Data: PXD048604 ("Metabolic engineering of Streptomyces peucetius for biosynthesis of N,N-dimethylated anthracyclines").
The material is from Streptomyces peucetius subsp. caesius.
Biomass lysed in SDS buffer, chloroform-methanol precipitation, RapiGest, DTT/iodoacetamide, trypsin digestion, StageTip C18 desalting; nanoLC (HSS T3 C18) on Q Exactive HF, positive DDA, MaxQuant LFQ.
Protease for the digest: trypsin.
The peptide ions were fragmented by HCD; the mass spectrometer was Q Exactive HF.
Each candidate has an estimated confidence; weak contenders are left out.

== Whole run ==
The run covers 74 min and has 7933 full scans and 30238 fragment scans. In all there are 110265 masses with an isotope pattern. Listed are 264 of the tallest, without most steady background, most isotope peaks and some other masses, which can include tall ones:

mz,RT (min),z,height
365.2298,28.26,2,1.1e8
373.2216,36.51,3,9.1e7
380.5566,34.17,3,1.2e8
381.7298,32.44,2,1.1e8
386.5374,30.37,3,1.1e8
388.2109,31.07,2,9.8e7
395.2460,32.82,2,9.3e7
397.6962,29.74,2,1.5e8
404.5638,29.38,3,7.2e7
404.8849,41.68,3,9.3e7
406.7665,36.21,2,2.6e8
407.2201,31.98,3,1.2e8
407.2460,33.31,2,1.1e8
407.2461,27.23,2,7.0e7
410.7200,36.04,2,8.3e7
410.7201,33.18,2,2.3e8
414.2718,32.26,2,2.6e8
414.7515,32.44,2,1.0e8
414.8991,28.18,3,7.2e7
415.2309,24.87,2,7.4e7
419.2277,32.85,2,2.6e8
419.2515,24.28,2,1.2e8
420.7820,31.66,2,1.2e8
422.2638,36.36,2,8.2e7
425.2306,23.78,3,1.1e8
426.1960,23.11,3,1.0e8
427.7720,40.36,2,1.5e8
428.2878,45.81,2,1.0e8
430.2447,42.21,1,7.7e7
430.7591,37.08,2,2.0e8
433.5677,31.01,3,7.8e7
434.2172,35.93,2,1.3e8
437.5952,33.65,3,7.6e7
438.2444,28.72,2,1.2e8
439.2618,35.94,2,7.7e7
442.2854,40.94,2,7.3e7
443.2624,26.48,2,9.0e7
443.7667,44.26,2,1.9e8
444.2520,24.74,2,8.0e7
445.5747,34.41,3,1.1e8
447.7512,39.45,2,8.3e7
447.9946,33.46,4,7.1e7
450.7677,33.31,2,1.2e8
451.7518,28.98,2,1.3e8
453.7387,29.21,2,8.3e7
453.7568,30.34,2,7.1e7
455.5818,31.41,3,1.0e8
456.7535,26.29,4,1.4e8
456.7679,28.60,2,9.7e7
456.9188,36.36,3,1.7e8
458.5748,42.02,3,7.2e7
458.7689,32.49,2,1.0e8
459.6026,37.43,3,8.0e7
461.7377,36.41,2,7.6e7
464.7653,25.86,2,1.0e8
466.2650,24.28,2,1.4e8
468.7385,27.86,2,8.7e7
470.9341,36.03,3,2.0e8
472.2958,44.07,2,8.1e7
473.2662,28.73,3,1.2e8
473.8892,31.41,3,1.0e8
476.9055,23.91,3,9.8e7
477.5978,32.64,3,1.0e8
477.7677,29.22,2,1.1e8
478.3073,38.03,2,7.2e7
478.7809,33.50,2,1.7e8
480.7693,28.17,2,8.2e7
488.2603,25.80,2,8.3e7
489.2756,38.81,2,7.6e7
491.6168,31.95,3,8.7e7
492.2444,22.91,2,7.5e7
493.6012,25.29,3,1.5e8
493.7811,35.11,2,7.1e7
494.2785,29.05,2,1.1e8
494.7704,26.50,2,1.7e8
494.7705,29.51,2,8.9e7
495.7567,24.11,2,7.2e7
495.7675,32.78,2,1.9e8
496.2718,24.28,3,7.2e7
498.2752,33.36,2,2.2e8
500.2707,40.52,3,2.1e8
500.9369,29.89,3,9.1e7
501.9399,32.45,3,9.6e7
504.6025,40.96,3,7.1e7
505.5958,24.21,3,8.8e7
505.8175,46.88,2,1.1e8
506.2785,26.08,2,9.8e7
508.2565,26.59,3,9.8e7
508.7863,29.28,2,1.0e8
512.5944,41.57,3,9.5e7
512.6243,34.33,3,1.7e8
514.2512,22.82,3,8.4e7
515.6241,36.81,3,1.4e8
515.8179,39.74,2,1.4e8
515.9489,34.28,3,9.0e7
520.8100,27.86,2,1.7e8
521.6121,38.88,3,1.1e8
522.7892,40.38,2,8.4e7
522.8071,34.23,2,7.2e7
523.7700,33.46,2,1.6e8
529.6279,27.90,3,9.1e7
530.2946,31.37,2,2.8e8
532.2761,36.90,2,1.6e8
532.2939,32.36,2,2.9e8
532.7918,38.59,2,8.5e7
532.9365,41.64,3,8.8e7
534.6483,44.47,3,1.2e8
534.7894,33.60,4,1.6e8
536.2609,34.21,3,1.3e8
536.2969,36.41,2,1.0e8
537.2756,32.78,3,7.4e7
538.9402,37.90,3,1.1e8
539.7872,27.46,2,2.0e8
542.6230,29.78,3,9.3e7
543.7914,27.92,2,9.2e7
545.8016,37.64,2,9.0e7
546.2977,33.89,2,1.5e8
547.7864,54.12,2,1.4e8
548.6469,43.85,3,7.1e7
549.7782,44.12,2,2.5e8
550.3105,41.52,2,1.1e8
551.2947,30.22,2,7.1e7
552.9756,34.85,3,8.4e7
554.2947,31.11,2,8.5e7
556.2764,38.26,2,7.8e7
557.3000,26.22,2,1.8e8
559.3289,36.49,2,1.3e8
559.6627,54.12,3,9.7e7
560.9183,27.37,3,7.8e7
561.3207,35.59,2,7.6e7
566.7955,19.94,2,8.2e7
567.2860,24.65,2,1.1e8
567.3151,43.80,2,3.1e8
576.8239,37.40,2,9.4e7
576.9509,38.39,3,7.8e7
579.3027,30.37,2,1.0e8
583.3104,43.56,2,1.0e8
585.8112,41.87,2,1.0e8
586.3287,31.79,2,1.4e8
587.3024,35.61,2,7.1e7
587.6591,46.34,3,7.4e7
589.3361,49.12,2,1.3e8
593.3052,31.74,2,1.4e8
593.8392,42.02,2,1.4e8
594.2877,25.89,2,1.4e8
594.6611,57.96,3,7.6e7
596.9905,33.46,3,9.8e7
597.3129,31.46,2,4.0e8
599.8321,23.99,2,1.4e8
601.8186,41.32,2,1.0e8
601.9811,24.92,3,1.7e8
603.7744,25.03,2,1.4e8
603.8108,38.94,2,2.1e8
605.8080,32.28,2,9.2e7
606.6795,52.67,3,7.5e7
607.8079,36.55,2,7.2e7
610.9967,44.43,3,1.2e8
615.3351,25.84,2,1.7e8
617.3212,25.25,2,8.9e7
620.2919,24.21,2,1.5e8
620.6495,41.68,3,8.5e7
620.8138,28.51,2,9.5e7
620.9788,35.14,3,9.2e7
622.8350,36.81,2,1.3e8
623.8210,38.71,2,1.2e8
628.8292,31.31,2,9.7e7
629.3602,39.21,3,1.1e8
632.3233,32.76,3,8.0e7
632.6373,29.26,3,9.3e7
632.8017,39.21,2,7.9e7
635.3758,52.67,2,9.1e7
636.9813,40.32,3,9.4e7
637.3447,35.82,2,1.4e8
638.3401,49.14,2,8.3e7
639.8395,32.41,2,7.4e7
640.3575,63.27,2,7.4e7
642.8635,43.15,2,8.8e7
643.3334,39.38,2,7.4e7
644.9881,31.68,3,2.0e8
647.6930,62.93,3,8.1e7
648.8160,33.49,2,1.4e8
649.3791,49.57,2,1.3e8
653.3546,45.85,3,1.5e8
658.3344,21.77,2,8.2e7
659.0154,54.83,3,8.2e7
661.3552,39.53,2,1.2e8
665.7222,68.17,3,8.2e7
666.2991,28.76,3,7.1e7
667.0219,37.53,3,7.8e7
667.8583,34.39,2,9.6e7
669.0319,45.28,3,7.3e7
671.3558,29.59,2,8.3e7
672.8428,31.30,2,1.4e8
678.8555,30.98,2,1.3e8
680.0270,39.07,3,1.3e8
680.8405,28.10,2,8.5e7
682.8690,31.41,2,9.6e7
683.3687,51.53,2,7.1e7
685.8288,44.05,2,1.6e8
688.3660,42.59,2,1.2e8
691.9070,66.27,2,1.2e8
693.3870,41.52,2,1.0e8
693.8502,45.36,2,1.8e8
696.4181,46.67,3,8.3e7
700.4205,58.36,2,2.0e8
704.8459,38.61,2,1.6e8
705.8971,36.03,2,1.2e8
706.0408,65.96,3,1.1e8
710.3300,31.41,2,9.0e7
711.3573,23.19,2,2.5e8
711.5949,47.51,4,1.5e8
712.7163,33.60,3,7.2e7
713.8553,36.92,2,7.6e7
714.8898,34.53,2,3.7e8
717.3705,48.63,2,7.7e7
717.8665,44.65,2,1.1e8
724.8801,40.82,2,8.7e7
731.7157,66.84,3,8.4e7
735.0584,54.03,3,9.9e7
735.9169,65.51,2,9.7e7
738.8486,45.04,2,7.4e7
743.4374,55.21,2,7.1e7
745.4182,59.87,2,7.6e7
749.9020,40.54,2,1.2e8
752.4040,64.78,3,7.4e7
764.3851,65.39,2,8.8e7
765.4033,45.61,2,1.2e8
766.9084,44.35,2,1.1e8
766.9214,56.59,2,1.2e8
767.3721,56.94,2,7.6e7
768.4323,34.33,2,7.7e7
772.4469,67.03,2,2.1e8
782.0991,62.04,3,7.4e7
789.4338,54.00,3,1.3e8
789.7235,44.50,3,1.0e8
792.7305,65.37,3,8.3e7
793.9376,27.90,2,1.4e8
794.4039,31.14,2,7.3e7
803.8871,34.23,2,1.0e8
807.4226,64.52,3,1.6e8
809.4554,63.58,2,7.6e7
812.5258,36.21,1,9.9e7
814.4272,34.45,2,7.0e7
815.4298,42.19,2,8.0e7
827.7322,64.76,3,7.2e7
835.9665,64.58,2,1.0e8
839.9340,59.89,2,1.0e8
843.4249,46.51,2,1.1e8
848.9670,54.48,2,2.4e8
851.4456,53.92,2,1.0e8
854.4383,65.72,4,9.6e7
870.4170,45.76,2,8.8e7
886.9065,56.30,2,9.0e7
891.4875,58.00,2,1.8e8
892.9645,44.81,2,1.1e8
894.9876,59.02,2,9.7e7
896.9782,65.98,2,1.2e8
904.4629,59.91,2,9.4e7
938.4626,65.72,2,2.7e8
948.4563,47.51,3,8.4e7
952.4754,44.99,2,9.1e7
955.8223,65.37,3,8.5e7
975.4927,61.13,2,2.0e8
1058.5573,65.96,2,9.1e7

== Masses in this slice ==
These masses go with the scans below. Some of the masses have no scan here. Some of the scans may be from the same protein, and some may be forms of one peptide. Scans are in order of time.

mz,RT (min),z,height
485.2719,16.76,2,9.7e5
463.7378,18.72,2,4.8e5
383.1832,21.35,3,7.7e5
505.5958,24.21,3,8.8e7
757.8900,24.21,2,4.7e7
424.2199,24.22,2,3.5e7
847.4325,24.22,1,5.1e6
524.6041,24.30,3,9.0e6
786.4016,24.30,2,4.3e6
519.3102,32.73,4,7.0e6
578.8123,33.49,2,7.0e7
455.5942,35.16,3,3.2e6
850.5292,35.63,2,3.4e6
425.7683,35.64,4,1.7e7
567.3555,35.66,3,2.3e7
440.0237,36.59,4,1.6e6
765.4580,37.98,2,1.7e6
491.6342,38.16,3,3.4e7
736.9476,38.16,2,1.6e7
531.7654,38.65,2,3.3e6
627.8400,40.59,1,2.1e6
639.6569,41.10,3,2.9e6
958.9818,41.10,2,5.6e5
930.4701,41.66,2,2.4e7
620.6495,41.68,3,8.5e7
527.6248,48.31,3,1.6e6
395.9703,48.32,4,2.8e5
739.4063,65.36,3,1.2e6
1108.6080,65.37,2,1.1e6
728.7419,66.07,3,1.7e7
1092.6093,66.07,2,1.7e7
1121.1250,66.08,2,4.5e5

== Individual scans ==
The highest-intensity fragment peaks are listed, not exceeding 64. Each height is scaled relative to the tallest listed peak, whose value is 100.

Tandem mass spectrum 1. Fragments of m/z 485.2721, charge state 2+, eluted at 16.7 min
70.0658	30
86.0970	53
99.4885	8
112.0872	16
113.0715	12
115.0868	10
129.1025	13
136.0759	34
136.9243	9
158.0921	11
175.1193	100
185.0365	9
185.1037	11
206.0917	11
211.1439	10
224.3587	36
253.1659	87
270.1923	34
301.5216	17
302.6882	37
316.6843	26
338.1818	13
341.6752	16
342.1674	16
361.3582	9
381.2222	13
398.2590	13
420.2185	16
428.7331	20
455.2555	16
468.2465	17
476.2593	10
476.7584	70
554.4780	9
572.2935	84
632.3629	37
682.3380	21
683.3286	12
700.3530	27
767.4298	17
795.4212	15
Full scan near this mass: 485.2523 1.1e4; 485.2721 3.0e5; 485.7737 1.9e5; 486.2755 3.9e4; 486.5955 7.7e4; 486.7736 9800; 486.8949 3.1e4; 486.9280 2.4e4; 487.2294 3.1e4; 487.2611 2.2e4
Proposed peptide: IRQPHYR
Probability: 99%
Protein: Small ribosomal subunit protein bS16 (rpsP, A0ABY6ICD4)
Ion assignments:
- 175.1193: y1 +R
- 338.1818: y2 +Y
- 572.2935: y4 +PH
- 700.3530: y5 +Q
- 428.7331: y6^2+ +R
- 270.1923: b2 +IR
- 632.3629: b5 +QPH
- 316.6843: b5^2+
- 795.4212: b6 +Y
- 158.0921: y1-NH3
- 683.3286: y5-NH3
- 342.1674: y5-NH3^2+
- 420.2185: y6-NH3^2+
- 253.1659: b2-NH3
- 381.2222: b3-NH3
- 767.4298: a6
- 476.7584: precursor-NH3^2+
- 70.0658: imm P
- 86.0970: imm L/I
- 112.0872: imm R-NH3
- 136.0759: imm Y

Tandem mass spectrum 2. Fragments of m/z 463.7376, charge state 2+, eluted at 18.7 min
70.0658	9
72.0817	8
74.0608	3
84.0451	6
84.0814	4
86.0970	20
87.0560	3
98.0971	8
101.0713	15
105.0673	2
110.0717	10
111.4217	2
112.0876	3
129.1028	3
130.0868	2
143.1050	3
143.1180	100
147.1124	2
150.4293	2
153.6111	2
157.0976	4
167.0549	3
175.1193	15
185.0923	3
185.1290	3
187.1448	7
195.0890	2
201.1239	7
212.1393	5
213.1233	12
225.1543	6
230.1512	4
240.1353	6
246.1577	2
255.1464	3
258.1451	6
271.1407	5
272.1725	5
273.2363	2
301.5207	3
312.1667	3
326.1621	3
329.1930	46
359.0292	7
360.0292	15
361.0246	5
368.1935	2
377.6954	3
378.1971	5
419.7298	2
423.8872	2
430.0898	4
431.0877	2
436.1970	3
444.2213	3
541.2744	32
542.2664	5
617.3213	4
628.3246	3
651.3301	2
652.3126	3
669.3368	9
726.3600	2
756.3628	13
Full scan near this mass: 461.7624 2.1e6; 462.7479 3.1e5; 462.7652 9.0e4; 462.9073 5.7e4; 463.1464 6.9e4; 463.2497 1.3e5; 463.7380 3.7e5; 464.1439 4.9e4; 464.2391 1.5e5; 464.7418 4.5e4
Proposed peptide: no peptide assigned

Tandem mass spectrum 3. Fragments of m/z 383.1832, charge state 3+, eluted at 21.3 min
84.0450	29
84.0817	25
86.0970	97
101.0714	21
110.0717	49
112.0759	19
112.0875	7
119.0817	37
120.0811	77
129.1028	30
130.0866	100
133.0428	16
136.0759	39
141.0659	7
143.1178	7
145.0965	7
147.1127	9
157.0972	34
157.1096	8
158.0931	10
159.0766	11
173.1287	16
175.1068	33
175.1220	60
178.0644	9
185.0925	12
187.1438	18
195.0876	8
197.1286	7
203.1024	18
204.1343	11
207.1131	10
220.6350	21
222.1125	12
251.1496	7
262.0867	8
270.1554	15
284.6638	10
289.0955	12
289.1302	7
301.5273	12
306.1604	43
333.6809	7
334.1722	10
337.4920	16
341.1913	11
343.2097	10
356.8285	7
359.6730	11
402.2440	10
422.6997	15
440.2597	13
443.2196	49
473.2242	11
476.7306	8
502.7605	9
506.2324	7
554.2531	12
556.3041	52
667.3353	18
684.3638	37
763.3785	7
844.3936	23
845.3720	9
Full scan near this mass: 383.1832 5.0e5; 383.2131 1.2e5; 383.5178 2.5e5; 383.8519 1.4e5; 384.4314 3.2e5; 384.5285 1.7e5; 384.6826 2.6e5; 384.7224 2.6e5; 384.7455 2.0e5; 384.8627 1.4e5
Proposed peptide: TTTC[+57.0215]QLHMR
Probability: 99%
Protein: Succinate dehydrogenase/fumarate reductase iron-sulfur subunit (OGH68_33755, A0ABY6IIG3)
Ion assignments:
- 175.1220: y1 +R
- 306.1604: y2 +M
- 443.2196: y3 +H
- 222.1125: y3^2+
- 556.3041: y4 +L
- 684.3638: y5 +Q
- 844.3936: y6 +C[+57.0215]
- 422.6997: y6^2+
- 473.2242: y7^2+ +T
- 203.1024: b2 +TT
- 157.1096: y1-H2O
- 158.0931: y1-NH3
- 289.1302: y2-NH3
- 667.3353: y5-NH3
- 334.1722: y5-NH3^2+
- 185.0925: b2-H2O
- 175.1068: a2
- 251.1496: int LH
- 262.0867: int TC[+57.0215]
- 289.0955: int C[+57.0215]Q
- 84.0450: imm Q-NH3
- 86.0970: imm L/I
- 101.0714: imm Q
- 110.0717: imm H
- 112.0875: imm R-NH3
- 133.0428: imm C(cam)

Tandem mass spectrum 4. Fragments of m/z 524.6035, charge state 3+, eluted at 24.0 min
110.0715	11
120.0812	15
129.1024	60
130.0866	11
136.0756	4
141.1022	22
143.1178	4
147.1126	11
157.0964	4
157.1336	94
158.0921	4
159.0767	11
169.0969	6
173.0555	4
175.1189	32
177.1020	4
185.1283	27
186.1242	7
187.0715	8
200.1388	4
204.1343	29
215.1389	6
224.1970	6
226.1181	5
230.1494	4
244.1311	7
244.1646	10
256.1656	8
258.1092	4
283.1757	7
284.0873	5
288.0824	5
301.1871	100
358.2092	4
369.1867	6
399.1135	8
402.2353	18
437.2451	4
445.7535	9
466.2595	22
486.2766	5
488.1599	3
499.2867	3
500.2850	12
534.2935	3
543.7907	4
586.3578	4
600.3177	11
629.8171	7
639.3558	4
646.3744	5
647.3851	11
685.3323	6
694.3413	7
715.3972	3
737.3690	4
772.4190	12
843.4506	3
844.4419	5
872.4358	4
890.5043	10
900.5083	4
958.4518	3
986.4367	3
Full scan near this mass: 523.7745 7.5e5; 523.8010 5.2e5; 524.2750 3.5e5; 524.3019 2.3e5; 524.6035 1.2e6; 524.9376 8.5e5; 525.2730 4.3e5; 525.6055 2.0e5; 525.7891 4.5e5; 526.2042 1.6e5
Proposed peptide: not identified

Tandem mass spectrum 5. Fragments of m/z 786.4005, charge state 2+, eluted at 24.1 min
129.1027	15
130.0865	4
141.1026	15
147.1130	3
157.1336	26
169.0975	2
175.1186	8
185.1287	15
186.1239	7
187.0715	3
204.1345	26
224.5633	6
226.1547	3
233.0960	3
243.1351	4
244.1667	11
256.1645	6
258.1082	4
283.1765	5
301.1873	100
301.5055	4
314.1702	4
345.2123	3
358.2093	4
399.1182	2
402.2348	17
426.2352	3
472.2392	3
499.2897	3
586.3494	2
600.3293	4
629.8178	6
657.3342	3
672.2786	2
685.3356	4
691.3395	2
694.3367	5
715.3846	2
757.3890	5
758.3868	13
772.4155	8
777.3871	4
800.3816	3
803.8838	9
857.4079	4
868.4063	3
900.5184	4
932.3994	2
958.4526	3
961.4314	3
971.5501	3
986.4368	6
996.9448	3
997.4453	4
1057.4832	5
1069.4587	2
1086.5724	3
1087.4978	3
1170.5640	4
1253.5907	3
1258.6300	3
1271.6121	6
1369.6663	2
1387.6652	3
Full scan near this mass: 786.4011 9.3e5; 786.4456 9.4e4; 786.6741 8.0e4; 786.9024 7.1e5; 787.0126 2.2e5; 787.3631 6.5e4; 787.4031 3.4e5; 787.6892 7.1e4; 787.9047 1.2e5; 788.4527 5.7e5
Proposed peptide: unknown

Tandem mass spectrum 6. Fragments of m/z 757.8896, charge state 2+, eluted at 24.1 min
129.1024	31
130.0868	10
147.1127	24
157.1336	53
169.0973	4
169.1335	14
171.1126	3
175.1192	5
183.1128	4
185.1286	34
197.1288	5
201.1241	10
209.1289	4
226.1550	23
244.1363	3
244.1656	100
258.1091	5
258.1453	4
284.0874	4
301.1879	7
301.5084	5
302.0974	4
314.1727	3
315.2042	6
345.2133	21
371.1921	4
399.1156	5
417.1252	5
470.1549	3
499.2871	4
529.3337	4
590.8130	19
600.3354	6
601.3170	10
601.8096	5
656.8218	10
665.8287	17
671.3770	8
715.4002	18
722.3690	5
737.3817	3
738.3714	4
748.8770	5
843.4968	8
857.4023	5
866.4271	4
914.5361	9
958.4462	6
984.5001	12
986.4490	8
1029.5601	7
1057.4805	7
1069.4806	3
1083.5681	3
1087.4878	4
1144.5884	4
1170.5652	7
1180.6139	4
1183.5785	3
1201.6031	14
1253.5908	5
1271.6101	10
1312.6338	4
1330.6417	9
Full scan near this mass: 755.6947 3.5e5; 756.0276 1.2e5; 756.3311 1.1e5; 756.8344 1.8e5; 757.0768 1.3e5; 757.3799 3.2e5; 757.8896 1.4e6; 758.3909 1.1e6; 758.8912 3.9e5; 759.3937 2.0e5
Proposed peptide: ALEGDDAKGEAITPK
Probability: 99%
Protein: Small ribosomal subunit protein bS16 (rpsP, A0ABY6ICD4)
Ion assignments:
- 147.1127: y1 +K
- 244.1656: y2 +P
- 345.2133: y3 +T
- 529.3337: y5 +AI
- 715.4002: y7 +GE
- 843.4968: y8 +K
- 914.5361: y9 +A
- 1029.5601: y10 +D
- 1144.5884: y11 +D
- 1201.6031: y12 +G
- 1330.6417: y13 +E
- 665.8287: y13^2+
- 722.3690: y14^2+ +L
- 185.1286: b2 +AL
- 314.1727: b3 +E
- 371.1921: b4 +G
- 857.4023: b9
- 986.4490: b10 +E
- 1057.4805: b11 +A
- 1170.5652: b12 +I
- 1271.6101: b13 +T
- 129.1024: y1-H2O
- 130.0868: y1-NH3
- 226.1550: y2-H2O
- 1312.6338: y13-H2O
- 656.8218: y13-H2O^2+
- 1253.5908: b13-H2O
- 157.1336: a2
- 958.4462: a10
- 748.8770: precursor-H2O^2+
- 258.1091: int GEA
- 284.0874: int EGD-H2O
- 302.0974: int EGD
- 417.1252: int EGDD

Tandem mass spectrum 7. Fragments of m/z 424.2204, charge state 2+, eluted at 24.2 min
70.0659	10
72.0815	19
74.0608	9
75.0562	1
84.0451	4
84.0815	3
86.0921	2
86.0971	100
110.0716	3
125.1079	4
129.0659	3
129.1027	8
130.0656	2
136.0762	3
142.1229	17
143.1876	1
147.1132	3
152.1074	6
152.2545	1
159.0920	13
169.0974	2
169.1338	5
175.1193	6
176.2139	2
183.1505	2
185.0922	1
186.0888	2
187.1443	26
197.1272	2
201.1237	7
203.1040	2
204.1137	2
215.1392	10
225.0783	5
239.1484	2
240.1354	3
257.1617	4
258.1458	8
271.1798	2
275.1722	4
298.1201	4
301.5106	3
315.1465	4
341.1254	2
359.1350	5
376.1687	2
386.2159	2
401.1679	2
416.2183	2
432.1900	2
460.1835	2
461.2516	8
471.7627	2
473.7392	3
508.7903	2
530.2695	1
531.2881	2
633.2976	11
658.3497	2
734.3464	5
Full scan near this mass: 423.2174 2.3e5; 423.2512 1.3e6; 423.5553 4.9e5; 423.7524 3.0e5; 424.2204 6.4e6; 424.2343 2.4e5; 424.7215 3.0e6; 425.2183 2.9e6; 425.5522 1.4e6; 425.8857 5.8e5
Proposed peptide: LTGDWQK
Probability: 98%
Protein: Small ribosomal subunit protein bS16 (rpsP, A0ABY6ICD4)
Ion assignments:
- 147.1132: y1 +K
- 275.1722: y2 +Q
- 461.2516: y3 +W
- 633.2976: y5 +GD
- 734.3464: y6 +T
- 215.1392: b2 +LT
- 129.1027: y1-H2O
- 257.1617: y2-H2O
- 258.1458: y2-NH3
- 197.1272: b2-H2O
- 187.1443: a2
- 315.1465: int WQ
- 359.1350: int GDW
- 460.1835: int TGDW
- 74.0608: imm T
- 84.0451: imm Q-NH3
- 84.0815: imm K-NH3
- 86.0971: imm L/I
- 159.0920: imm W

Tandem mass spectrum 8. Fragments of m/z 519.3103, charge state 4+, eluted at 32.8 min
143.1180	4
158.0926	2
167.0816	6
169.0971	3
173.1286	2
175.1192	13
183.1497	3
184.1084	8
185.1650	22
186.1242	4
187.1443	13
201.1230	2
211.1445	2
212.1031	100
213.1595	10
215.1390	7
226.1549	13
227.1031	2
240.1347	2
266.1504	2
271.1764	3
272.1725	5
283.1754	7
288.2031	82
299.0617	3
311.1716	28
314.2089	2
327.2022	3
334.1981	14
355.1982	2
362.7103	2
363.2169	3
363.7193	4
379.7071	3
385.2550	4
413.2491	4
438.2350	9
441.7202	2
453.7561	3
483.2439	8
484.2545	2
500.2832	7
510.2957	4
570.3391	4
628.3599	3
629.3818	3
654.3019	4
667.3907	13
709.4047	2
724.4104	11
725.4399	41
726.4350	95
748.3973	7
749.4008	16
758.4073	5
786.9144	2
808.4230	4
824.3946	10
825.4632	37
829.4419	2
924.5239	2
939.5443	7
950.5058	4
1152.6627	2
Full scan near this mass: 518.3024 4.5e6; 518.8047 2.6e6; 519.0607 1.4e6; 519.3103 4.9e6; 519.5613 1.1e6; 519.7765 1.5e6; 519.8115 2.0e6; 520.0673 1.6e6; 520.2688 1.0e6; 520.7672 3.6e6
Proposed peptide: VKGLPAPEKPLLAPAAKEDK via the M+2 peak
Probability: 30%
Protein: Small ribosomal subunit protein bS16 (rpsP, A0ABY6ICD4), if the peptide is right
Ion assignments:
- 758.4073: y7
- 379.7071: y7^2+
- 829.4419: y8 +A
- 1152.6627: y11 +PLL
- 924.5239: y9-H2O
- 211.1445: b2-NH3

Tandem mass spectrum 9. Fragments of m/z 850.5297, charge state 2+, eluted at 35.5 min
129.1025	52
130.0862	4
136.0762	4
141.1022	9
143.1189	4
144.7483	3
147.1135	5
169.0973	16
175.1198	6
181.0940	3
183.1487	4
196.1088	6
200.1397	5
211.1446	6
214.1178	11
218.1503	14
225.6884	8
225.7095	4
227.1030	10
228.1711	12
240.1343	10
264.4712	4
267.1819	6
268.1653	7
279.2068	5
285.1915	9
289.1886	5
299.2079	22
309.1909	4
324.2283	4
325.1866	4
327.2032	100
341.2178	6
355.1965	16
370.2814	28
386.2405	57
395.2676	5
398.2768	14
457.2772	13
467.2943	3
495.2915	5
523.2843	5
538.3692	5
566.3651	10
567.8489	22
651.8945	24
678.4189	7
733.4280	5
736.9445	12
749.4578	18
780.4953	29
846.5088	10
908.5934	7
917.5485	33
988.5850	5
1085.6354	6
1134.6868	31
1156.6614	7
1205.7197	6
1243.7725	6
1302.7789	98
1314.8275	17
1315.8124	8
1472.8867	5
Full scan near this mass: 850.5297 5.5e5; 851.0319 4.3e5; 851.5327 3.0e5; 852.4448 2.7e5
Proposed peptide: VKGLPAPEKPLLAPAAK
Probability: 99%
Protein: Small ribosomal subunit protein bS16 (rpsP, A0ABY6ICD4)
Ion assignments:
- 147.1135: y1 +K
- 218.1503: y2 +A
- 289.1886: y3 +A
- 386.2405: y4 +P
- 457.2772: y5 +A
- 780.4953: y8 +PLL
- 908.5934: y9 +K
- 1134.6868: y11 +PE
- 567.8489: y11^2+
- 1205.7197: y12 +A
- 1302.7789: y13 +P
- 651.8945: y13^2+
- 1472.8867: y15 +GL
- 736.9445: y15^2+
- 228.1711: b2 +VK
- 285.1915: b3 +G
- 398.2768: b4 +L
- 566.3651: b6 +PA
- 1243.7725: b12
- 1314.8275: b13 +A
- 129.1025: y1-H2O
- 130.0862: y1-NH3
- 200.1397: y2-H2O
- 211.1446: b2-NH3
- 267.1819: b3-H2O
- 268.1653: b3-NH3
- 370.2814: a4
- 538.3692: a6
- 141.1022: int PA-CO
- 169.0973: int PA
- 227.1030: int PE
- 240.1343: int APA
- 299.2079: int KGL
- 324.2283: int PLL
- 355.1965: int PEK
- 395.2676: int PLLA
- 523.2843: int PAPEK
- 678.4189: int PEKPLL

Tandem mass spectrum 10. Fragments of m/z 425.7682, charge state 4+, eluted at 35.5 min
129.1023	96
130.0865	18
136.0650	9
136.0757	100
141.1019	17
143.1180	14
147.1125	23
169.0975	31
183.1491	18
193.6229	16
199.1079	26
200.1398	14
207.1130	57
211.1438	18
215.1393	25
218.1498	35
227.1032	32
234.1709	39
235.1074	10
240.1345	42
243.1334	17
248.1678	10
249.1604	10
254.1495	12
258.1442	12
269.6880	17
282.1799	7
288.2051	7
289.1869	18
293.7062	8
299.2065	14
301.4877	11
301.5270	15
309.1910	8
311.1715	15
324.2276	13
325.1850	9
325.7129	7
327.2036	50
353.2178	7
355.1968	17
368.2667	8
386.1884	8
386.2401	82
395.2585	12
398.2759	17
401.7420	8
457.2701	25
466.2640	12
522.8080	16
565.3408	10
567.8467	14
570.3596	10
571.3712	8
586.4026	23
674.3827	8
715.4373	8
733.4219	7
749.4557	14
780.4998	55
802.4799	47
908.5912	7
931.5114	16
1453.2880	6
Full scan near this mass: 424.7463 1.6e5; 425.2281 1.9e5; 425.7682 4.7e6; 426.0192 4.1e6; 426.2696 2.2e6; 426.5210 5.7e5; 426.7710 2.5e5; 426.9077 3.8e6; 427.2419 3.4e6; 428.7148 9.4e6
Same neutral mass as scan 9, at another charge and at about the same time. The peaks in common include that scan's b4, y1, y2, y3, y4, y8, y9 and y11^2+.
Proposed peptide: VKGLPAPEKPLLAPAAK
Probability: 99%
Protein: Small ribosomal subunit protein bS16 (rpsP, A0ABY6ICD4)
Ion assignments:
- 147.1125: y1 +K
- 218.1498: y2 +A
- 289.1869: y3 +A
- 386.2401: y4 +P
- 193.6229: y4^2+
- 570.3596: y6 +LA
- 780.4998: y8 +PL
- 908.5912: y9 +K
- 567.8467: y11^2+ +PE
- 398.2759: b4
- 248.1678: b5^2+ +P
- 129.1023: y1-H2O
- 130.0865: y1-NH3
- 200.1398: y2-H2O
- 211.1438: b2-NH3
- 240.1345: int APA
- 282.1799: int LPA
- 299.2065: int KGL
- 311.1715: int APAA
- 324.2276: int PLL
- 353.2178: int LAPA
- 355.1968: int PEK

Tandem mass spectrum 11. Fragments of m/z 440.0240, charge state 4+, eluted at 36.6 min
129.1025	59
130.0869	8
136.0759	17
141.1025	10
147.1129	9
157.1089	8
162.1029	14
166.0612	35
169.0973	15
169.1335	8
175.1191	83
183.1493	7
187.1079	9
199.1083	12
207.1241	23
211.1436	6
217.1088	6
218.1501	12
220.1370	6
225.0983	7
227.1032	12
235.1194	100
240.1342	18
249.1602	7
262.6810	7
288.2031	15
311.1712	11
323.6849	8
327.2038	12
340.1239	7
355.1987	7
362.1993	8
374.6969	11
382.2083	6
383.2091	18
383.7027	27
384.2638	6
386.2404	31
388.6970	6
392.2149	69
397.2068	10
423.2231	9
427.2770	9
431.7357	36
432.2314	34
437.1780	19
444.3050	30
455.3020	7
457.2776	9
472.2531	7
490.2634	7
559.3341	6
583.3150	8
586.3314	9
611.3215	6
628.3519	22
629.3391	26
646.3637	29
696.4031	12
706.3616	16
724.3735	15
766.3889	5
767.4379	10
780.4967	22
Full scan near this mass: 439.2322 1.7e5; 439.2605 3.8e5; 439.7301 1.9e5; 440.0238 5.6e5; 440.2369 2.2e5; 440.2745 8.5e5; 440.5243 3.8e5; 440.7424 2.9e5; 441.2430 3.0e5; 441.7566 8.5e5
Proposed peptide: [+57.0215]-VKGLPAPEKPLLAPAAK
Probability: 35%
Protein: Small ribosomal subunit protein bS16 (rpsP, A0ABY6ICD4), if the peptide is right
Ion assignments:
- 147.1129: y1 +K
- 218.1501: y2 +A
- 386.2404: y4 +PA
- 457.2776: y5 +A
- 780.4967: y8 +PLL
- 455.3020: b4
- 130.0869: y1-NH3
- 559.3341: y11-NH3^2+
- 129.1025: a1

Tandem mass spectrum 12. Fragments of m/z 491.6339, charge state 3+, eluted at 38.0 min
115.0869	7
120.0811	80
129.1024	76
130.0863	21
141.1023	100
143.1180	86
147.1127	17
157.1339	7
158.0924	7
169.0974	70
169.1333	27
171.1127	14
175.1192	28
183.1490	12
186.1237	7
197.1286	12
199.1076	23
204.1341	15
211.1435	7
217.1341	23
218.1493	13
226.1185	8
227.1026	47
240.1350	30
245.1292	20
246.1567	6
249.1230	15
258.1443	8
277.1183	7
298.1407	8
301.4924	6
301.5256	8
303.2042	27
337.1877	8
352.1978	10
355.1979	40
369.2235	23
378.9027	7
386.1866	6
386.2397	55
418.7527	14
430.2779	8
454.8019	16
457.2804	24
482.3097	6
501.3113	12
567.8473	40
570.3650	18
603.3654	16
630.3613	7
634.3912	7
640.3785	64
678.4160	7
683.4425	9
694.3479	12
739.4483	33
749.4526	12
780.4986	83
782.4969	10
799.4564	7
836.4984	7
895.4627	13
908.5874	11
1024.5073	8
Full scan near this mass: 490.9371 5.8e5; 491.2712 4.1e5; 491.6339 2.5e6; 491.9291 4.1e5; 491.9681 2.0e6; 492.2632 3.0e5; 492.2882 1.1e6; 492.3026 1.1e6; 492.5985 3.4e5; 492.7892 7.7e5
Compared with scan 10, this peptide measures about 227.16 Da lighter. Recurring here: scan 10's y1, y2, y4, y6, y8, y9 and y11^2+. Moved by the same mass: scan 10's b4 to 171.1127 (b2 here).
Proposed peptide: GLPAPEKPLLAPAAK
Probability: 99%
Protein: Small ribosomal subunit protein bS16 (rpsP, A0ABY6ICD4)
Ion assignments:
- 147.1127: y1 +K
- 218.1493: y2 +A
- 386.2397: y4 +PA
- 457.2804: y5 +A
- 570.3650: y6 +L
- 683.4425: y7 +L
- 780.4986: y8 +P
- 908.5874: y9 +K
- 454.8019: y9^2+
- 567.8473: y11^2+ +PE
- 603.3654: y12^2+ +A
- 171.1127: b2 +GL
- 129.1024: y1-H2O
- 130.0863: y1-NH3
- 143.1180: a2
- 240.1350: int APA
- 298.1407: int APE
- 337.1877: int PEK-H2O
- 355.1979: int PEK
- 678.4160: int PEKPLL
Probably co-isolated: FPVGTIPPR/2 at m/z 492.29, with y1 175.1192, b2 245.1292, y3 369.2235, y4 482.3097, y6 640.3785, y7 739.4483, y8 836.4984

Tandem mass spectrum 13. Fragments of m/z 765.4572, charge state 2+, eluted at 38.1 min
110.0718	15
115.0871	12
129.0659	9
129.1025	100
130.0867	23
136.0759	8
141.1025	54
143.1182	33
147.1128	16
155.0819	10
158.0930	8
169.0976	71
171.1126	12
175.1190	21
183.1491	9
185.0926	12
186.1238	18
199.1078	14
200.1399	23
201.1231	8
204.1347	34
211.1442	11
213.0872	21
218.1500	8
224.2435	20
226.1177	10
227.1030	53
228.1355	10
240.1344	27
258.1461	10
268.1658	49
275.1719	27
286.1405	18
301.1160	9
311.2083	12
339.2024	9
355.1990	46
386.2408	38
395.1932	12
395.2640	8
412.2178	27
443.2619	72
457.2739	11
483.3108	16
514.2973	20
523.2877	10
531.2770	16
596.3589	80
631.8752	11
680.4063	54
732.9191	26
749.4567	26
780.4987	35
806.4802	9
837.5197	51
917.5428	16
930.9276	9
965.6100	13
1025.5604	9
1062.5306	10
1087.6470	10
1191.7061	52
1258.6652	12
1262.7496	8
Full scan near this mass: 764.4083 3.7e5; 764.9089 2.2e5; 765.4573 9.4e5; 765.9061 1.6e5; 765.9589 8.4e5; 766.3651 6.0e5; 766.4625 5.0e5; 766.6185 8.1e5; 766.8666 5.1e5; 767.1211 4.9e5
Proposed peptide: unassigned

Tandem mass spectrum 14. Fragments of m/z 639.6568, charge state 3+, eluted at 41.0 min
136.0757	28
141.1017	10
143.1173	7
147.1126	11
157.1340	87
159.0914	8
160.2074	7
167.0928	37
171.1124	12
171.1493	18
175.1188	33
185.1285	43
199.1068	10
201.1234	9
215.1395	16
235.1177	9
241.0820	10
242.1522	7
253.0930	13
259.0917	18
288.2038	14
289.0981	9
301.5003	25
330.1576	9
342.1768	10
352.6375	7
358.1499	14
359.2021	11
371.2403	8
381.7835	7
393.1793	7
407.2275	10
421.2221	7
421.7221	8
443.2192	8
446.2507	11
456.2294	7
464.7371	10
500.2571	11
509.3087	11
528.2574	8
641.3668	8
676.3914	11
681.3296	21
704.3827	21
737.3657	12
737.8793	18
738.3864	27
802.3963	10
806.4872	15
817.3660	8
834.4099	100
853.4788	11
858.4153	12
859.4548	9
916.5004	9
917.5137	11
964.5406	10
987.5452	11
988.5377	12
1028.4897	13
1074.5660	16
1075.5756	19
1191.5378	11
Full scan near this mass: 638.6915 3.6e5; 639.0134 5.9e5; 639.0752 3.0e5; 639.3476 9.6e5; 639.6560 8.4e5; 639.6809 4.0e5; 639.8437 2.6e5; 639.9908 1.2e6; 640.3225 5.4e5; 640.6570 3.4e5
Proposed peptide: AIEEIGLYH[+57.0215]PTYNPSR
Probability: 90%
Protein: Small ribosomal subunit protein bS16 (rpsP, A0ABY6ICD4)
Ion assignments:
- 175.1188: y1 +R
- 359.2021: y3 +PS
- 737.3657: y6 +TYN
- 834.4099: y7 +P
- 1028.4897: y8 +H[+57.0215]
- 1191.5378: y9 +Y
- 681.3296: y11^2+ +GL
- 737.8793: y12^2+ +I
- 802.3963: y13^2+ +E
- 185.1285: b2 +AI
- 443.2192: b4 +EE
- 342.1768: y3-NH3
- 858.4153: y14-NH3^2+
- 157.1340: a2
- 143.1173: int IG-CO
- 171.1124: int IG
- 199.1068: int PT
- 241.0820: int EE-H2O
- 259.0917: int EE
- 330.1576: int YH[+57.0215]-CO
- 358.1499: int YH[+57.0215]
- 528.2574: int GLYH[+57.0215]
- 136.0757: imm Y
- 738.3864: y12^2+ isotope

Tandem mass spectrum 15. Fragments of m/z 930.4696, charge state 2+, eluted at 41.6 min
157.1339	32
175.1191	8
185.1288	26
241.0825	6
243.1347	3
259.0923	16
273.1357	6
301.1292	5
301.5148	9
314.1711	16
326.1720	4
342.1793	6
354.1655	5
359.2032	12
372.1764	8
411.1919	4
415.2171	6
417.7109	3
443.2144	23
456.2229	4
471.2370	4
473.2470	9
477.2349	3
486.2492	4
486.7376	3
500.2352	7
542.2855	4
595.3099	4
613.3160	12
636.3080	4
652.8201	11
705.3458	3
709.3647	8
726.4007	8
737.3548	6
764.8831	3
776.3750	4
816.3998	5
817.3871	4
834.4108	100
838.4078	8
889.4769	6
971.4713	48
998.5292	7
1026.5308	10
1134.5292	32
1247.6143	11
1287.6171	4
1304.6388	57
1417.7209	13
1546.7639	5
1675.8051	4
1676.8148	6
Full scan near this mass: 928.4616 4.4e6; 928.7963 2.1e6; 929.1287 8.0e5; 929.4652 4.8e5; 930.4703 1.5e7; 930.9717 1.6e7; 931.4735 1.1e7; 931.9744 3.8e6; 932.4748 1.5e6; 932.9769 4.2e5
Compared with scan 14, the neutral mass is about 57.02 Da lighter. Recurring here: scan 14's b2, b4, y1, y3, y6 and y7. Shifted by that mass, divided by the ion's charge: scan 14's y8 to 971.4713, y9 to 1134.5292, y11^2+ to 652.8201, y12^2+ to 709.3647.
Proposed peptide: AIEEIGLYHPTYNPSR
Probability: 99%
Protein: Small ribosomal subunit protein bS16 (rpsP, A0ABY6ICD4)
Ion assignments:
- 175.1191: y1 +R
- 359.2032: y3 +PS
- 473.2470: y4 +N
- 636.3080: y5 +Y
- 737.3548: y6 +T
- 834.4108: y7 +P
- 971.4713: y8 +H
- 1134.5292: y9 +Y
- 1247.6143: y10 +L
- 1304.6388: y11 +G
- 652.8201: y11^2+
- 1417.7209: y12 +I
- 709.3647: y12^2+
- 1546.7639: y13 +E
- 1675.8051: y14 +E
- 838.4078: y14^2+
- 185.1288: b2 +AI
- 314.1711: b3 +E
- 443.2144: b4 +E
- 613.3160: b6 +IG
- 726.4007: b7 +L
- 889.4769: b8 +Y
- 1026.5308: b9 +H
- 342.1793: y3-NH3
- 456.2229: y4-NH3
- 816.3998: y7-H2O
- 817.3871: y7-NH3
- 477.2349: y8-H2O^2+
- 1287.6171: y11-NH3
- 764.8831: y13-H2O^2+
- 595.3099: b6-H2O
- 157.1339: a2
- 415.2171: a4
- 998.5292: a9
- 241.0825: int EE-H2O
- 243.1347: int IE
- 259.0923: int EE
- 273.1357: int YH-CO
- 301.1292: int YH
- 354.1655: int IEE-H2O
- 372.1764: int IEE
- 471.2370: int GLYH
- 1676.8148: y14 isotope

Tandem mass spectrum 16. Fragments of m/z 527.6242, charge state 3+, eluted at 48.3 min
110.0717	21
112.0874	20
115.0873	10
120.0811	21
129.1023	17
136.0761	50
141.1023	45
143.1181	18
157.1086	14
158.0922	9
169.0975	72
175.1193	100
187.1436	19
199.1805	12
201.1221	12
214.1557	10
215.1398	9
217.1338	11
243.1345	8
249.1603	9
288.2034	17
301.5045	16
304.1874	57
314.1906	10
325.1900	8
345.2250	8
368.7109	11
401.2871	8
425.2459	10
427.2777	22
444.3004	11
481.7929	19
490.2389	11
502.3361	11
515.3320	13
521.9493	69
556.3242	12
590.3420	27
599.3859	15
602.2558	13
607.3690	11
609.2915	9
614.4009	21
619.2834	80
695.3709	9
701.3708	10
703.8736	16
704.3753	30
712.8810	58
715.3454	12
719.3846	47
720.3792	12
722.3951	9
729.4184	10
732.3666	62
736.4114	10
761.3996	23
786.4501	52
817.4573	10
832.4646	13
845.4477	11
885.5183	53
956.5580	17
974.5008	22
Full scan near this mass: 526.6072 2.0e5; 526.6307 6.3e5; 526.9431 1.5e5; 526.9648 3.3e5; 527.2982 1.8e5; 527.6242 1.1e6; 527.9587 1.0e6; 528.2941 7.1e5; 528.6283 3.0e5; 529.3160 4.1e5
Proposed peptide: RFEGELLEYLRR
Probability: 99%
Ion assignments:
- 175.1193: y1 +R
- 444.3004: y3 +LR
- 607.3690: y4 +Y
- 304.1874: y4^2+
- 736.4114: y5 +E
- 368.7109: y5^2+
- 425.2459: y6^2+ +L
- 481.7929: y7^2+ +L
- 712.8810: y11^2+
- 490.2389: b4
- 619.2834: b5 +E
- 732.3666: b6 +L
- 845.4477: b7 +L
- 974.5008: b8 +E
- 703.8736: b11^2+ +YLR
- 157.1086: y1-H2O
- 158.0922: y1-NH3
- 314.1906: y2-NH3
- 427.2777: y3-NH3
- 590.3420: y4-NH3
- 719.3846: y5-NH3
- 832.4646: y6-NH3
- 704.3753: y11-NH3^2+
- 602.2558: b5-NH3
- 715.3454: b6-NH3
- 695.3709: b11-NH3^2+
- 817.4573: a7
- 521.9493: precursor-NH3^3+
- 215.1398: int EL-CO
- 243.1345: int EL
- 112.0874: imm R-NH3
- 120.0811: imm F
- 136.0761: imm Y

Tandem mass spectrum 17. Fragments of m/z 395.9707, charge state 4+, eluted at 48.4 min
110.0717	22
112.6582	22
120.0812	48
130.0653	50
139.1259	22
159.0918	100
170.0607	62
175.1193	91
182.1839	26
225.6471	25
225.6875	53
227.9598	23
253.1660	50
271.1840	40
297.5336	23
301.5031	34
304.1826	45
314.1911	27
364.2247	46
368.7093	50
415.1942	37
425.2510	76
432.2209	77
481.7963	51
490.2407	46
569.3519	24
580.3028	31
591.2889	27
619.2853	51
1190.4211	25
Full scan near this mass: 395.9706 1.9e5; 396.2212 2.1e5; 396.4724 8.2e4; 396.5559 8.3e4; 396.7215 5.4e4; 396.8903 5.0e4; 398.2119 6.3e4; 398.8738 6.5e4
Same neutral mass as scan 16, at another charge and at about the same time. Recurring here: that scan's b4, b5, y1, y5^2+, y6^2+ and y7^2+.
Proposed peptide: RFEGELLEYLRR
Probability: 99%
Ion assignments:
- 175.1193: y1 +R
- 368.7093: y5^2+
- 425.2510: y6^2+ +L
- 481.7963: y7^2+ +L
- 490.2407: b4
- 619.2853: b5 +E
- 314.1911: y2-NH3
- 591.2889: a5
- 120.0812: imm F

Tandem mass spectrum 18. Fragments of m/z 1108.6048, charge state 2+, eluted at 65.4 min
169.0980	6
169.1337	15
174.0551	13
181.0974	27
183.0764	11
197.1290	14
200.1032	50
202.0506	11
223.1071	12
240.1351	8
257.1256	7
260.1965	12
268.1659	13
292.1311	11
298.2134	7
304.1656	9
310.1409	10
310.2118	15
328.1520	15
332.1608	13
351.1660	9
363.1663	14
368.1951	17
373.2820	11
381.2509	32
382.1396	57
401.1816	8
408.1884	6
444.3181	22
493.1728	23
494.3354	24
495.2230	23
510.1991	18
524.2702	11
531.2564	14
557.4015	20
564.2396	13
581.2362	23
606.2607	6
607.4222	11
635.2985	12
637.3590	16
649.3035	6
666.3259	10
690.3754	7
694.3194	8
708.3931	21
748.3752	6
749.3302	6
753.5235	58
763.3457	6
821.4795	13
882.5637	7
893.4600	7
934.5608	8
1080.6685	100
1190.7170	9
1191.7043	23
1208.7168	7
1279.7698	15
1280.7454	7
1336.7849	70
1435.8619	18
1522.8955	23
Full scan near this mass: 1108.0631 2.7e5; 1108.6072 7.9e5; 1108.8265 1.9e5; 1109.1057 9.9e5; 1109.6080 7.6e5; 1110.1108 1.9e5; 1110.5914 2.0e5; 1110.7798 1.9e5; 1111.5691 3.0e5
Proposed peptide: AQYW[+31.9898]LSVGAQPTEPVLAILK
Probability: 90%
Protein: Small ribosomal subunit protein bS16 (rpsP, A0ABY6ICD4)
Ion assignments:
- 260.1965: y2 +LK
- 373.2820: y3 +I
- 444.3181: y4 +A
- 557.4015: y5 +L
- 753.5235: y7 +PV
- 882.5637: y8 +E
- 1080.6685: y10 +PT
- 1208.7168: y11 +Q
- 1279.7698: y12 +A
- 1336.7849: y13 +G
- 1435.8619: y14 +V
- 1522.8955: y15 +S
- 200.1032: b2 +AQ
- 363.1663: b3 +Y
- 581.2362: b4 +W[+31.9898]
- 694.3194: b5 +L
- 1190.7170: y11-H2O
- 1191.7043: y11-NH3
- 183.0764: b2-NH3
- 763.3457: b6-H2O
- 666.3259: a5
- 169.1337: int PV-CO
- 197.1290: int PV
- 257.1256: int GAQ
- 292.1311: int QY
- 298.2134: int LAI
- 304.1656: int W[+31.9898]L-CO
- 310.1409: int PTE-H2O
- 310.2118: int PVL
- 328.1520: int PTE
- 332.1608: int W[+31.9898]L
- 381.2509: int PVLA
- 382.1396: int YW[+31.9898]
- 494.3354: int PVLAI
- 495.2230: int YW[+31.9898]L
- 510.1991: int QYW[+31.9898]
- 524.2702: int PTEPV
- 607.4222: int PVLAIL
- 637.3590: int PTEPVL

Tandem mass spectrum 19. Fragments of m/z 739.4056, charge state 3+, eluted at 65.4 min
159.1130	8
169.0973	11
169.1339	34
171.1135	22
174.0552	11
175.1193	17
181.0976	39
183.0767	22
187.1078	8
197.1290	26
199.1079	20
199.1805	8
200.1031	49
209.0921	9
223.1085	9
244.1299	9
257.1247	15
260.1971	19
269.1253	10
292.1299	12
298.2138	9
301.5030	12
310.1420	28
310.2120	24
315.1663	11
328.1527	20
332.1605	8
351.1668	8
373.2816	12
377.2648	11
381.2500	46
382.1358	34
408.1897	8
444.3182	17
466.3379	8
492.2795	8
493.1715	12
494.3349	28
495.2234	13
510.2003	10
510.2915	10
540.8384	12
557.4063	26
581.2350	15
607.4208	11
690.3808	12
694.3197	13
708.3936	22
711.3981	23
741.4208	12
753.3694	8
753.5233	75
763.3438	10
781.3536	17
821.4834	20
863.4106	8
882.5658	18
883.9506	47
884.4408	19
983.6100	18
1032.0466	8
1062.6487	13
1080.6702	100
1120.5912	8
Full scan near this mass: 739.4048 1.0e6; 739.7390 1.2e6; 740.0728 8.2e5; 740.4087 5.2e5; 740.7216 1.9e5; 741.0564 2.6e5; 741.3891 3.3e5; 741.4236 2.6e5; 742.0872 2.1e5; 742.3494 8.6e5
The same neutral mass as scan 18, in a different charge state and at about the same time. The peaks in common include that scan's b5, y2, y3, y4, y5, y7, y8 and y10.
Proposed peptide: AQYW[+31.9898]LSVGAQPTEPVLAILK
Probability: 90%
Protein: Small ribosomal subunit protein bS16 (rpsP, A0ABY6ICD4)
Ion assignments:
- 260.1971: y2 +LK
- 373.2816: y3 +I
- 444.3182: y4 +A
- 557.4063: y5 +L
- 753.5233: y7 +PV
- 377.2648: y7^2+
- 882.5658: y8 +E
- 983.6100: y9 +T
- 1080.6702: y10 +P
- 540.8384: y10^2+
- 200.1031: b2 +AQ
- 581.2350: b4 +YW[+31.9898]
- 694.3197: b5 +L
- 781.3536: b6 +S
- 1062.6487: y10-H2O
- 183.0767: b2-NH3
- 763.3438: b6-H2O
- 244.1299: int SVG
- 257.1247: int GAQ
- 298.2138: int LAI
- 310.1420: int PTE-H2O
- 310.2120: int PVL
- 315.1663: int SVGA
- 328.1527: int PTE
- 381.2500: int PVLA
- 494.3349: int PVLAI
- 495.2234: int YW[+31.9898]L
- 510.2003: int QYW[+31.9898]
- 607.4208: int PVLAIL

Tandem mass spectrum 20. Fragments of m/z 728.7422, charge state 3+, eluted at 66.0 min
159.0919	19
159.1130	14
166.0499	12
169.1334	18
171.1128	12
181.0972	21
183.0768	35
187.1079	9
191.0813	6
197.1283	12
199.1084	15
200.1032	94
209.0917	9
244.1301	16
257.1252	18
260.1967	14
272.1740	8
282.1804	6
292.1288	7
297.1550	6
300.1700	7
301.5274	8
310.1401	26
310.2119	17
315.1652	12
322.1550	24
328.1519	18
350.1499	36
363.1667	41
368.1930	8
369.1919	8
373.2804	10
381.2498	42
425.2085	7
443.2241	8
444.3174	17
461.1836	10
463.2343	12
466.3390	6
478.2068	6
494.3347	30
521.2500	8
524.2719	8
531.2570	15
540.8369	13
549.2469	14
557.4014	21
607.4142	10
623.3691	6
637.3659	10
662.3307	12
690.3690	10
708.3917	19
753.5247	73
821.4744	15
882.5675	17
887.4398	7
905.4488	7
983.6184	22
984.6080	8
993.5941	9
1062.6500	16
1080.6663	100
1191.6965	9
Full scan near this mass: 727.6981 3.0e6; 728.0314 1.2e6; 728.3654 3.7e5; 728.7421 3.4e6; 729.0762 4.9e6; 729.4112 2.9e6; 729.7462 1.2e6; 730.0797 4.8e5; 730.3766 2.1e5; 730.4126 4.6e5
Against scan 19, this peptide measures about 31.99 Da lighter. The peaks in common include scan 19's y3, y4, y5, y7, y8, y9, y10 and y10^2+. Shifted by that mass: that scan's b4 to 549.2469, b5 to 662.3307.
Proposed peptide: AQYWLSVGAQPTEPVLAILK
Probability: 99%
Protein: Small ribosomal subunit protein bS16 (rpsP, A0ABY6ICD4)
Ion assignments:
- 260.1967: y2 +LK
- 373.2804: y3 +I
- 444.3174: y4 +A
- 557.4014: y5 +L
- 753.5247: y7 +PV
- 882.5675: y8 +E
- 983.6184: y9 +T
- 1080.6663: y10 +P
- 540.8369: y10^2+
- 200.1032: b2 +AQ
- 363.1667: b3 +Y
- 549.2469: b4 +W
- 662.3307: b5 +L
- 905.4488: b8 +SVG
- 1062.6500: y10-H2O
- 1191.6965: y11-NH3
- 183.0768: b2-NH3
- 887.4398: b8-H2O
- 521.2500: a4
- 159.1130: int SV-CO
- 169.1334: int PV-CO
- 171.1128: int PT-CO
- 181.0972: int PT-H2O
- 187.1079: int SV
- 197.1283: int PV
- 199.1084: int PT
- 244.1301: int SVG
- 257.1252: int GAQ
- 272.1740: int WL-CO
- 292.1288: int QY
- 297.1550: int AQP
- 300.1700: int WL
- 310.1401: int PTE-H2O
- 310.2119: int PVL
- 315.1652: int SVGA
- 322.1550: int YW-CO
- 328.1519: int PTE
- 350.1499: int YW
- 381.2498: int PVLA
- 463.2343: int YWL
- 478.2068: int QYW
- 494.3347: int PVLAI
- 524.2719: int PTEPV
- 607.4142: int PVLAIL
- 159.0919: imm W

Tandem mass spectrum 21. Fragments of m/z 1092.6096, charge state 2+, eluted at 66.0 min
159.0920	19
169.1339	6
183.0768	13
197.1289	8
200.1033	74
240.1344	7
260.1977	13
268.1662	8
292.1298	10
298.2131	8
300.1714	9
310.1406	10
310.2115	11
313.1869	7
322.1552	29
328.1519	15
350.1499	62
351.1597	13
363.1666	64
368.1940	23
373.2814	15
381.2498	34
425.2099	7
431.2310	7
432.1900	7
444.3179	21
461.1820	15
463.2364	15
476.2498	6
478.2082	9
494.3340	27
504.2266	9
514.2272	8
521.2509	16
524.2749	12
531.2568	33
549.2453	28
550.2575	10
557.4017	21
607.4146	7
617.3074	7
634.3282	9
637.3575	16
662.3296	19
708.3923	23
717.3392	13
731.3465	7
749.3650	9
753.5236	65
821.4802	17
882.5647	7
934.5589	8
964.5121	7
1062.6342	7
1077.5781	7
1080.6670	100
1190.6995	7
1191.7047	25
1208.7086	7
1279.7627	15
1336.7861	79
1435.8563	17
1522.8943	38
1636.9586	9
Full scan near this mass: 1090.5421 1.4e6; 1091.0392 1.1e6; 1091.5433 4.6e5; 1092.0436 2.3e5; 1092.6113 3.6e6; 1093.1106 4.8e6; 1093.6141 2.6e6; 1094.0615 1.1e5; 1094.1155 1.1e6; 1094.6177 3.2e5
Same neutral mass as scan 20, in a different charge state and at about the same time. Shared peaks include that scan's b5, y2, y3, y4, y5, y7, y8 and y10.
Proposed peptide: AQYWLSVGAQPTEPVLAILK
Probability: 99%
Protein: Small ribosomal subunit protein bS16 (rpsP, A0ABY6ICD4)
Ion assignments:
- 260.1977: y2 +LK
- 373.2814: y3 +I
- 444.3179: y4 +A
- 557.4017: y5 +L
- 753.5236: y7 +PV
- 882.5647: y8 +E
- 1080.6670: y10 +PT
- 1279.7627: y12 +AQ
- 1336.7861: y13 +G
- 1435.8563: y14 +V
- 1522.8943: y15 +S
- 200.1033: b2 +AQ
- 363.1666: b3 +Y
- 549.2453: b4 +W
- 662.3296: b5 +L
- 749.3650: b6 +S
- 1191.7047: y11-NH3
- 183.0768: b2-NH3
- 731.3465: b6-H2O
- 521.2509: a4
- 169.1339: int PV-CO
- 197.1289: int PV
- 292.1298: int QY
- 298.2131: int LAI
- 300.1714: int WL
- 310.1406: int PTE-H2O
- 310.2115: int PVL
- 322.1552: int YW-CO
- 328.1519: int PTE
- 350.1499: int YW
- 381.2498: int PVLA
- 463.2364: int YWL
- 478.2082: int QYW
- 494.3340: int PVLAI
- 524.2749: int PTEPV
- 607.4146: int PVLAIL
- 637.3575: int PTEPVL
- 159.0920: imm W

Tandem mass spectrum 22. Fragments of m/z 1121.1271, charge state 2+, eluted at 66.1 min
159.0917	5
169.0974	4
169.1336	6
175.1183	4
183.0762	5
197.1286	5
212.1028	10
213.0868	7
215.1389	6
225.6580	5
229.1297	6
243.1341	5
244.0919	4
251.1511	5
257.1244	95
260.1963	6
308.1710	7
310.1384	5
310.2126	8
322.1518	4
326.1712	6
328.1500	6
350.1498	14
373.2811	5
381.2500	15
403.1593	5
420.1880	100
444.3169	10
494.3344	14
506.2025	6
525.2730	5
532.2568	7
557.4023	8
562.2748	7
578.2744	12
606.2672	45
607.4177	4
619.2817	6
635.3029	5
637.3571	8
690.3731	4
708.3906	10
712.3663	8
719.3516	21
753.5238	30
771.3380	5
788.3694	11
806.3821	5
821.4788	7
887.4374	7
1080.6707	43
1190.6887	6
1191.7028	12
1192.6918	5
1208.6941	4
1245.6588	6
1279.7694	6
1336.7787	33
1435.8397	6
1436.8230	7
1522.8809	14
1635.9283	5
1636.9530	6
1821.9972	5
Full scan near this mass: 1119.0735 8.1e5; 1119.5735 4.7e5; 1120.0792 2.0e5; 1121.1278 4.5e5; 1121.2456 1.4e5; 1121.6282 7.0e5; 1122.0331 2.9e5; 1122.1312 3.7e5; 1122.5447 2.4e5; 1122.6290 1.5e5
Proposed peptide: [+57.0215]-AQYWLSVGAQPTEPVLAILK
Probability: 40%
Protein: Small ribosomal subunit protein bS16 (rpsP, A0ABY6ICD4), if the peptide is right
Ion assignments:
- 260.1963: y2 +LK
- 373.2811: y3 +I
- 444.3169: y4 +A
- 557.4023: y5 +L
- 753.5238: y7 +PV
- 1080.6707: y10 +PTE
- 1279.7694: y12 +AQ
- 1336.7787: y13 +G
- 1435.8397: y14 +V
- 1522.8809: y15 +S
- 257.1244: b2 +[+57.0215]-AQ
- 420.1880: b3 +Y
- 606.2672: b4 +W
- 719.3516: b5 +L
- 806.3821: b6 +S
- 1191.7028: y11-NH3
- 403.1593: b3-NH3
- 788.3694: b6-H2O
- 887.4374: b7-H2O
- 229.1297: a2
- 578.2744: a4
- 169.1336: int PV-CO
- 197.1286: int PV
- 310.1384: int PTE-H2O
- 310.2126: int PVL
- 326.1712: int EPV
- 328.1500: int PTE
- 350.1498: int YW
- 381.2500: int PVLA
- 494.3344: int PVLAI
- 607.4177: int PVLAIL
- 637.3571: int PTEPVL
- 159.0917: imm W

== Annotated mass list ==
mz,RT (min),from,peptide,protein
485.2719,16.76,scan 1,IRQPHYR,rpsP
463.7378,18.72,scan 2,unlabelled,-
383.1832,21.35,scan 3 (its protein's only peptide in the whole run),TTTC[+57.0215]QLHMR,Succinate dehydrogenase/fumarate reductase iron-sulfur subunit (A0ABY6IIG3) (rests on one peptide)
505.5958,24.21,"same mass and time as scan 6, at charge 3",ALEGDDAKGEAITPK,rpsP
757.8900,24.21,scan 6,ALEGDDAKGEAITPK,rpsP
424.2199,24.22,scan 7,LTGDWQK,rpsP
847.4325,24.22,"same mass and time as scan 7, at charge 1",LTGDWQK,rpsP
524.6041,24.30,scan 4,unlabelled,-
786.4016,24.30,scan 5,unlabelled,-
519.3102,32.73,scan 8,VKGLPAPEKPLLAPAAKEDK via the M+2 peak (only a guess),"rpsP, if the peptide is right"
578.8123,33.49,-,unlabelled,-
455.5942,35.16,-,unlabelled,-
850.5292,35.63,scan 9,VKGLPAPEKPLLAPAAK,rpsP
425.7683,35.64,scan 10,VKGLPAPEKPLLAPAAK,rpsP
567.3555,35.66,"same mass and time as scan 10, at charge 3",VKGLPAPEKPLLAPAAK,rpsP
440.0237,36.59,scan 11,[+57.0215]-VKGLPAPEKPLLAPAAK (only a guess),"rpsP, if the peptide is right"
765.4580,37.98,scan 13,unlabelled,-
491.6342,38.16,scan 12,GLPAPEKPLLAPAAK,rpsP
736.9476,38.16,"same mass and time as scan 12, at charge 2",GLPAPEKPLLAPAAK,rpsP
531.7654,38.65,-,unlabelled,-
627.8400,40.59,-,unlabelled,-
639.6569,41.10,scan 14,AIEEIGLYH[+57.0215]PTYNPSR,rpsP
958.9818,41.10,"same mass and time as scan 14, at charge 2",AIEEIGLYH[+57.0215]PTYNPSR,rpsP
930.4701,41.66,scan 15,AIEEIGLYHPTYNPSR,rpsP
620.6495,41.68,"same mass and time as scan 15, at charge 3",AIEEIGLYHPTYNPSR,rpsP
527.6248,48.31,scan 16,RFEGELLEYLRR,-
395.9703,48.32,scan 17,RFEGELLEYLRR,-
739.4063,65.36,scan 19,AQYW[+31.9898]LSVGAQPTEPVLAILK,rpsP
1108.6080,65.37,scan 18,AQYW[+31.9898]LSVGAQPTEPVLAILK,rpsP
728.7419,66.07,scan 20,AQYWLSVGAQPTEPVLAILK,rpsP
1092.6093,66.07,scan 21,AQYWLSVGAQPTEPVLAILK,rpsP
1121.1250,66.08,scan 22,[+57.0215]-AQYWLSVGAQPTEPVLAILK (only a guess),"rpsP, if the peptide is right"

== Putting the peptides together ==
- Scans 1, 6, 7, 9, 10, 12, 14, 15, 18, 19, 20 and 21: 7 peptides of Small ribosomal subunit protein bS16 (rpsP, A0ABY6ICD4). These scans cover residues 13-19, 33-48, 56-99 and 112-126 of its 149 residues. Scans 8, 11 and 22 may belong here too.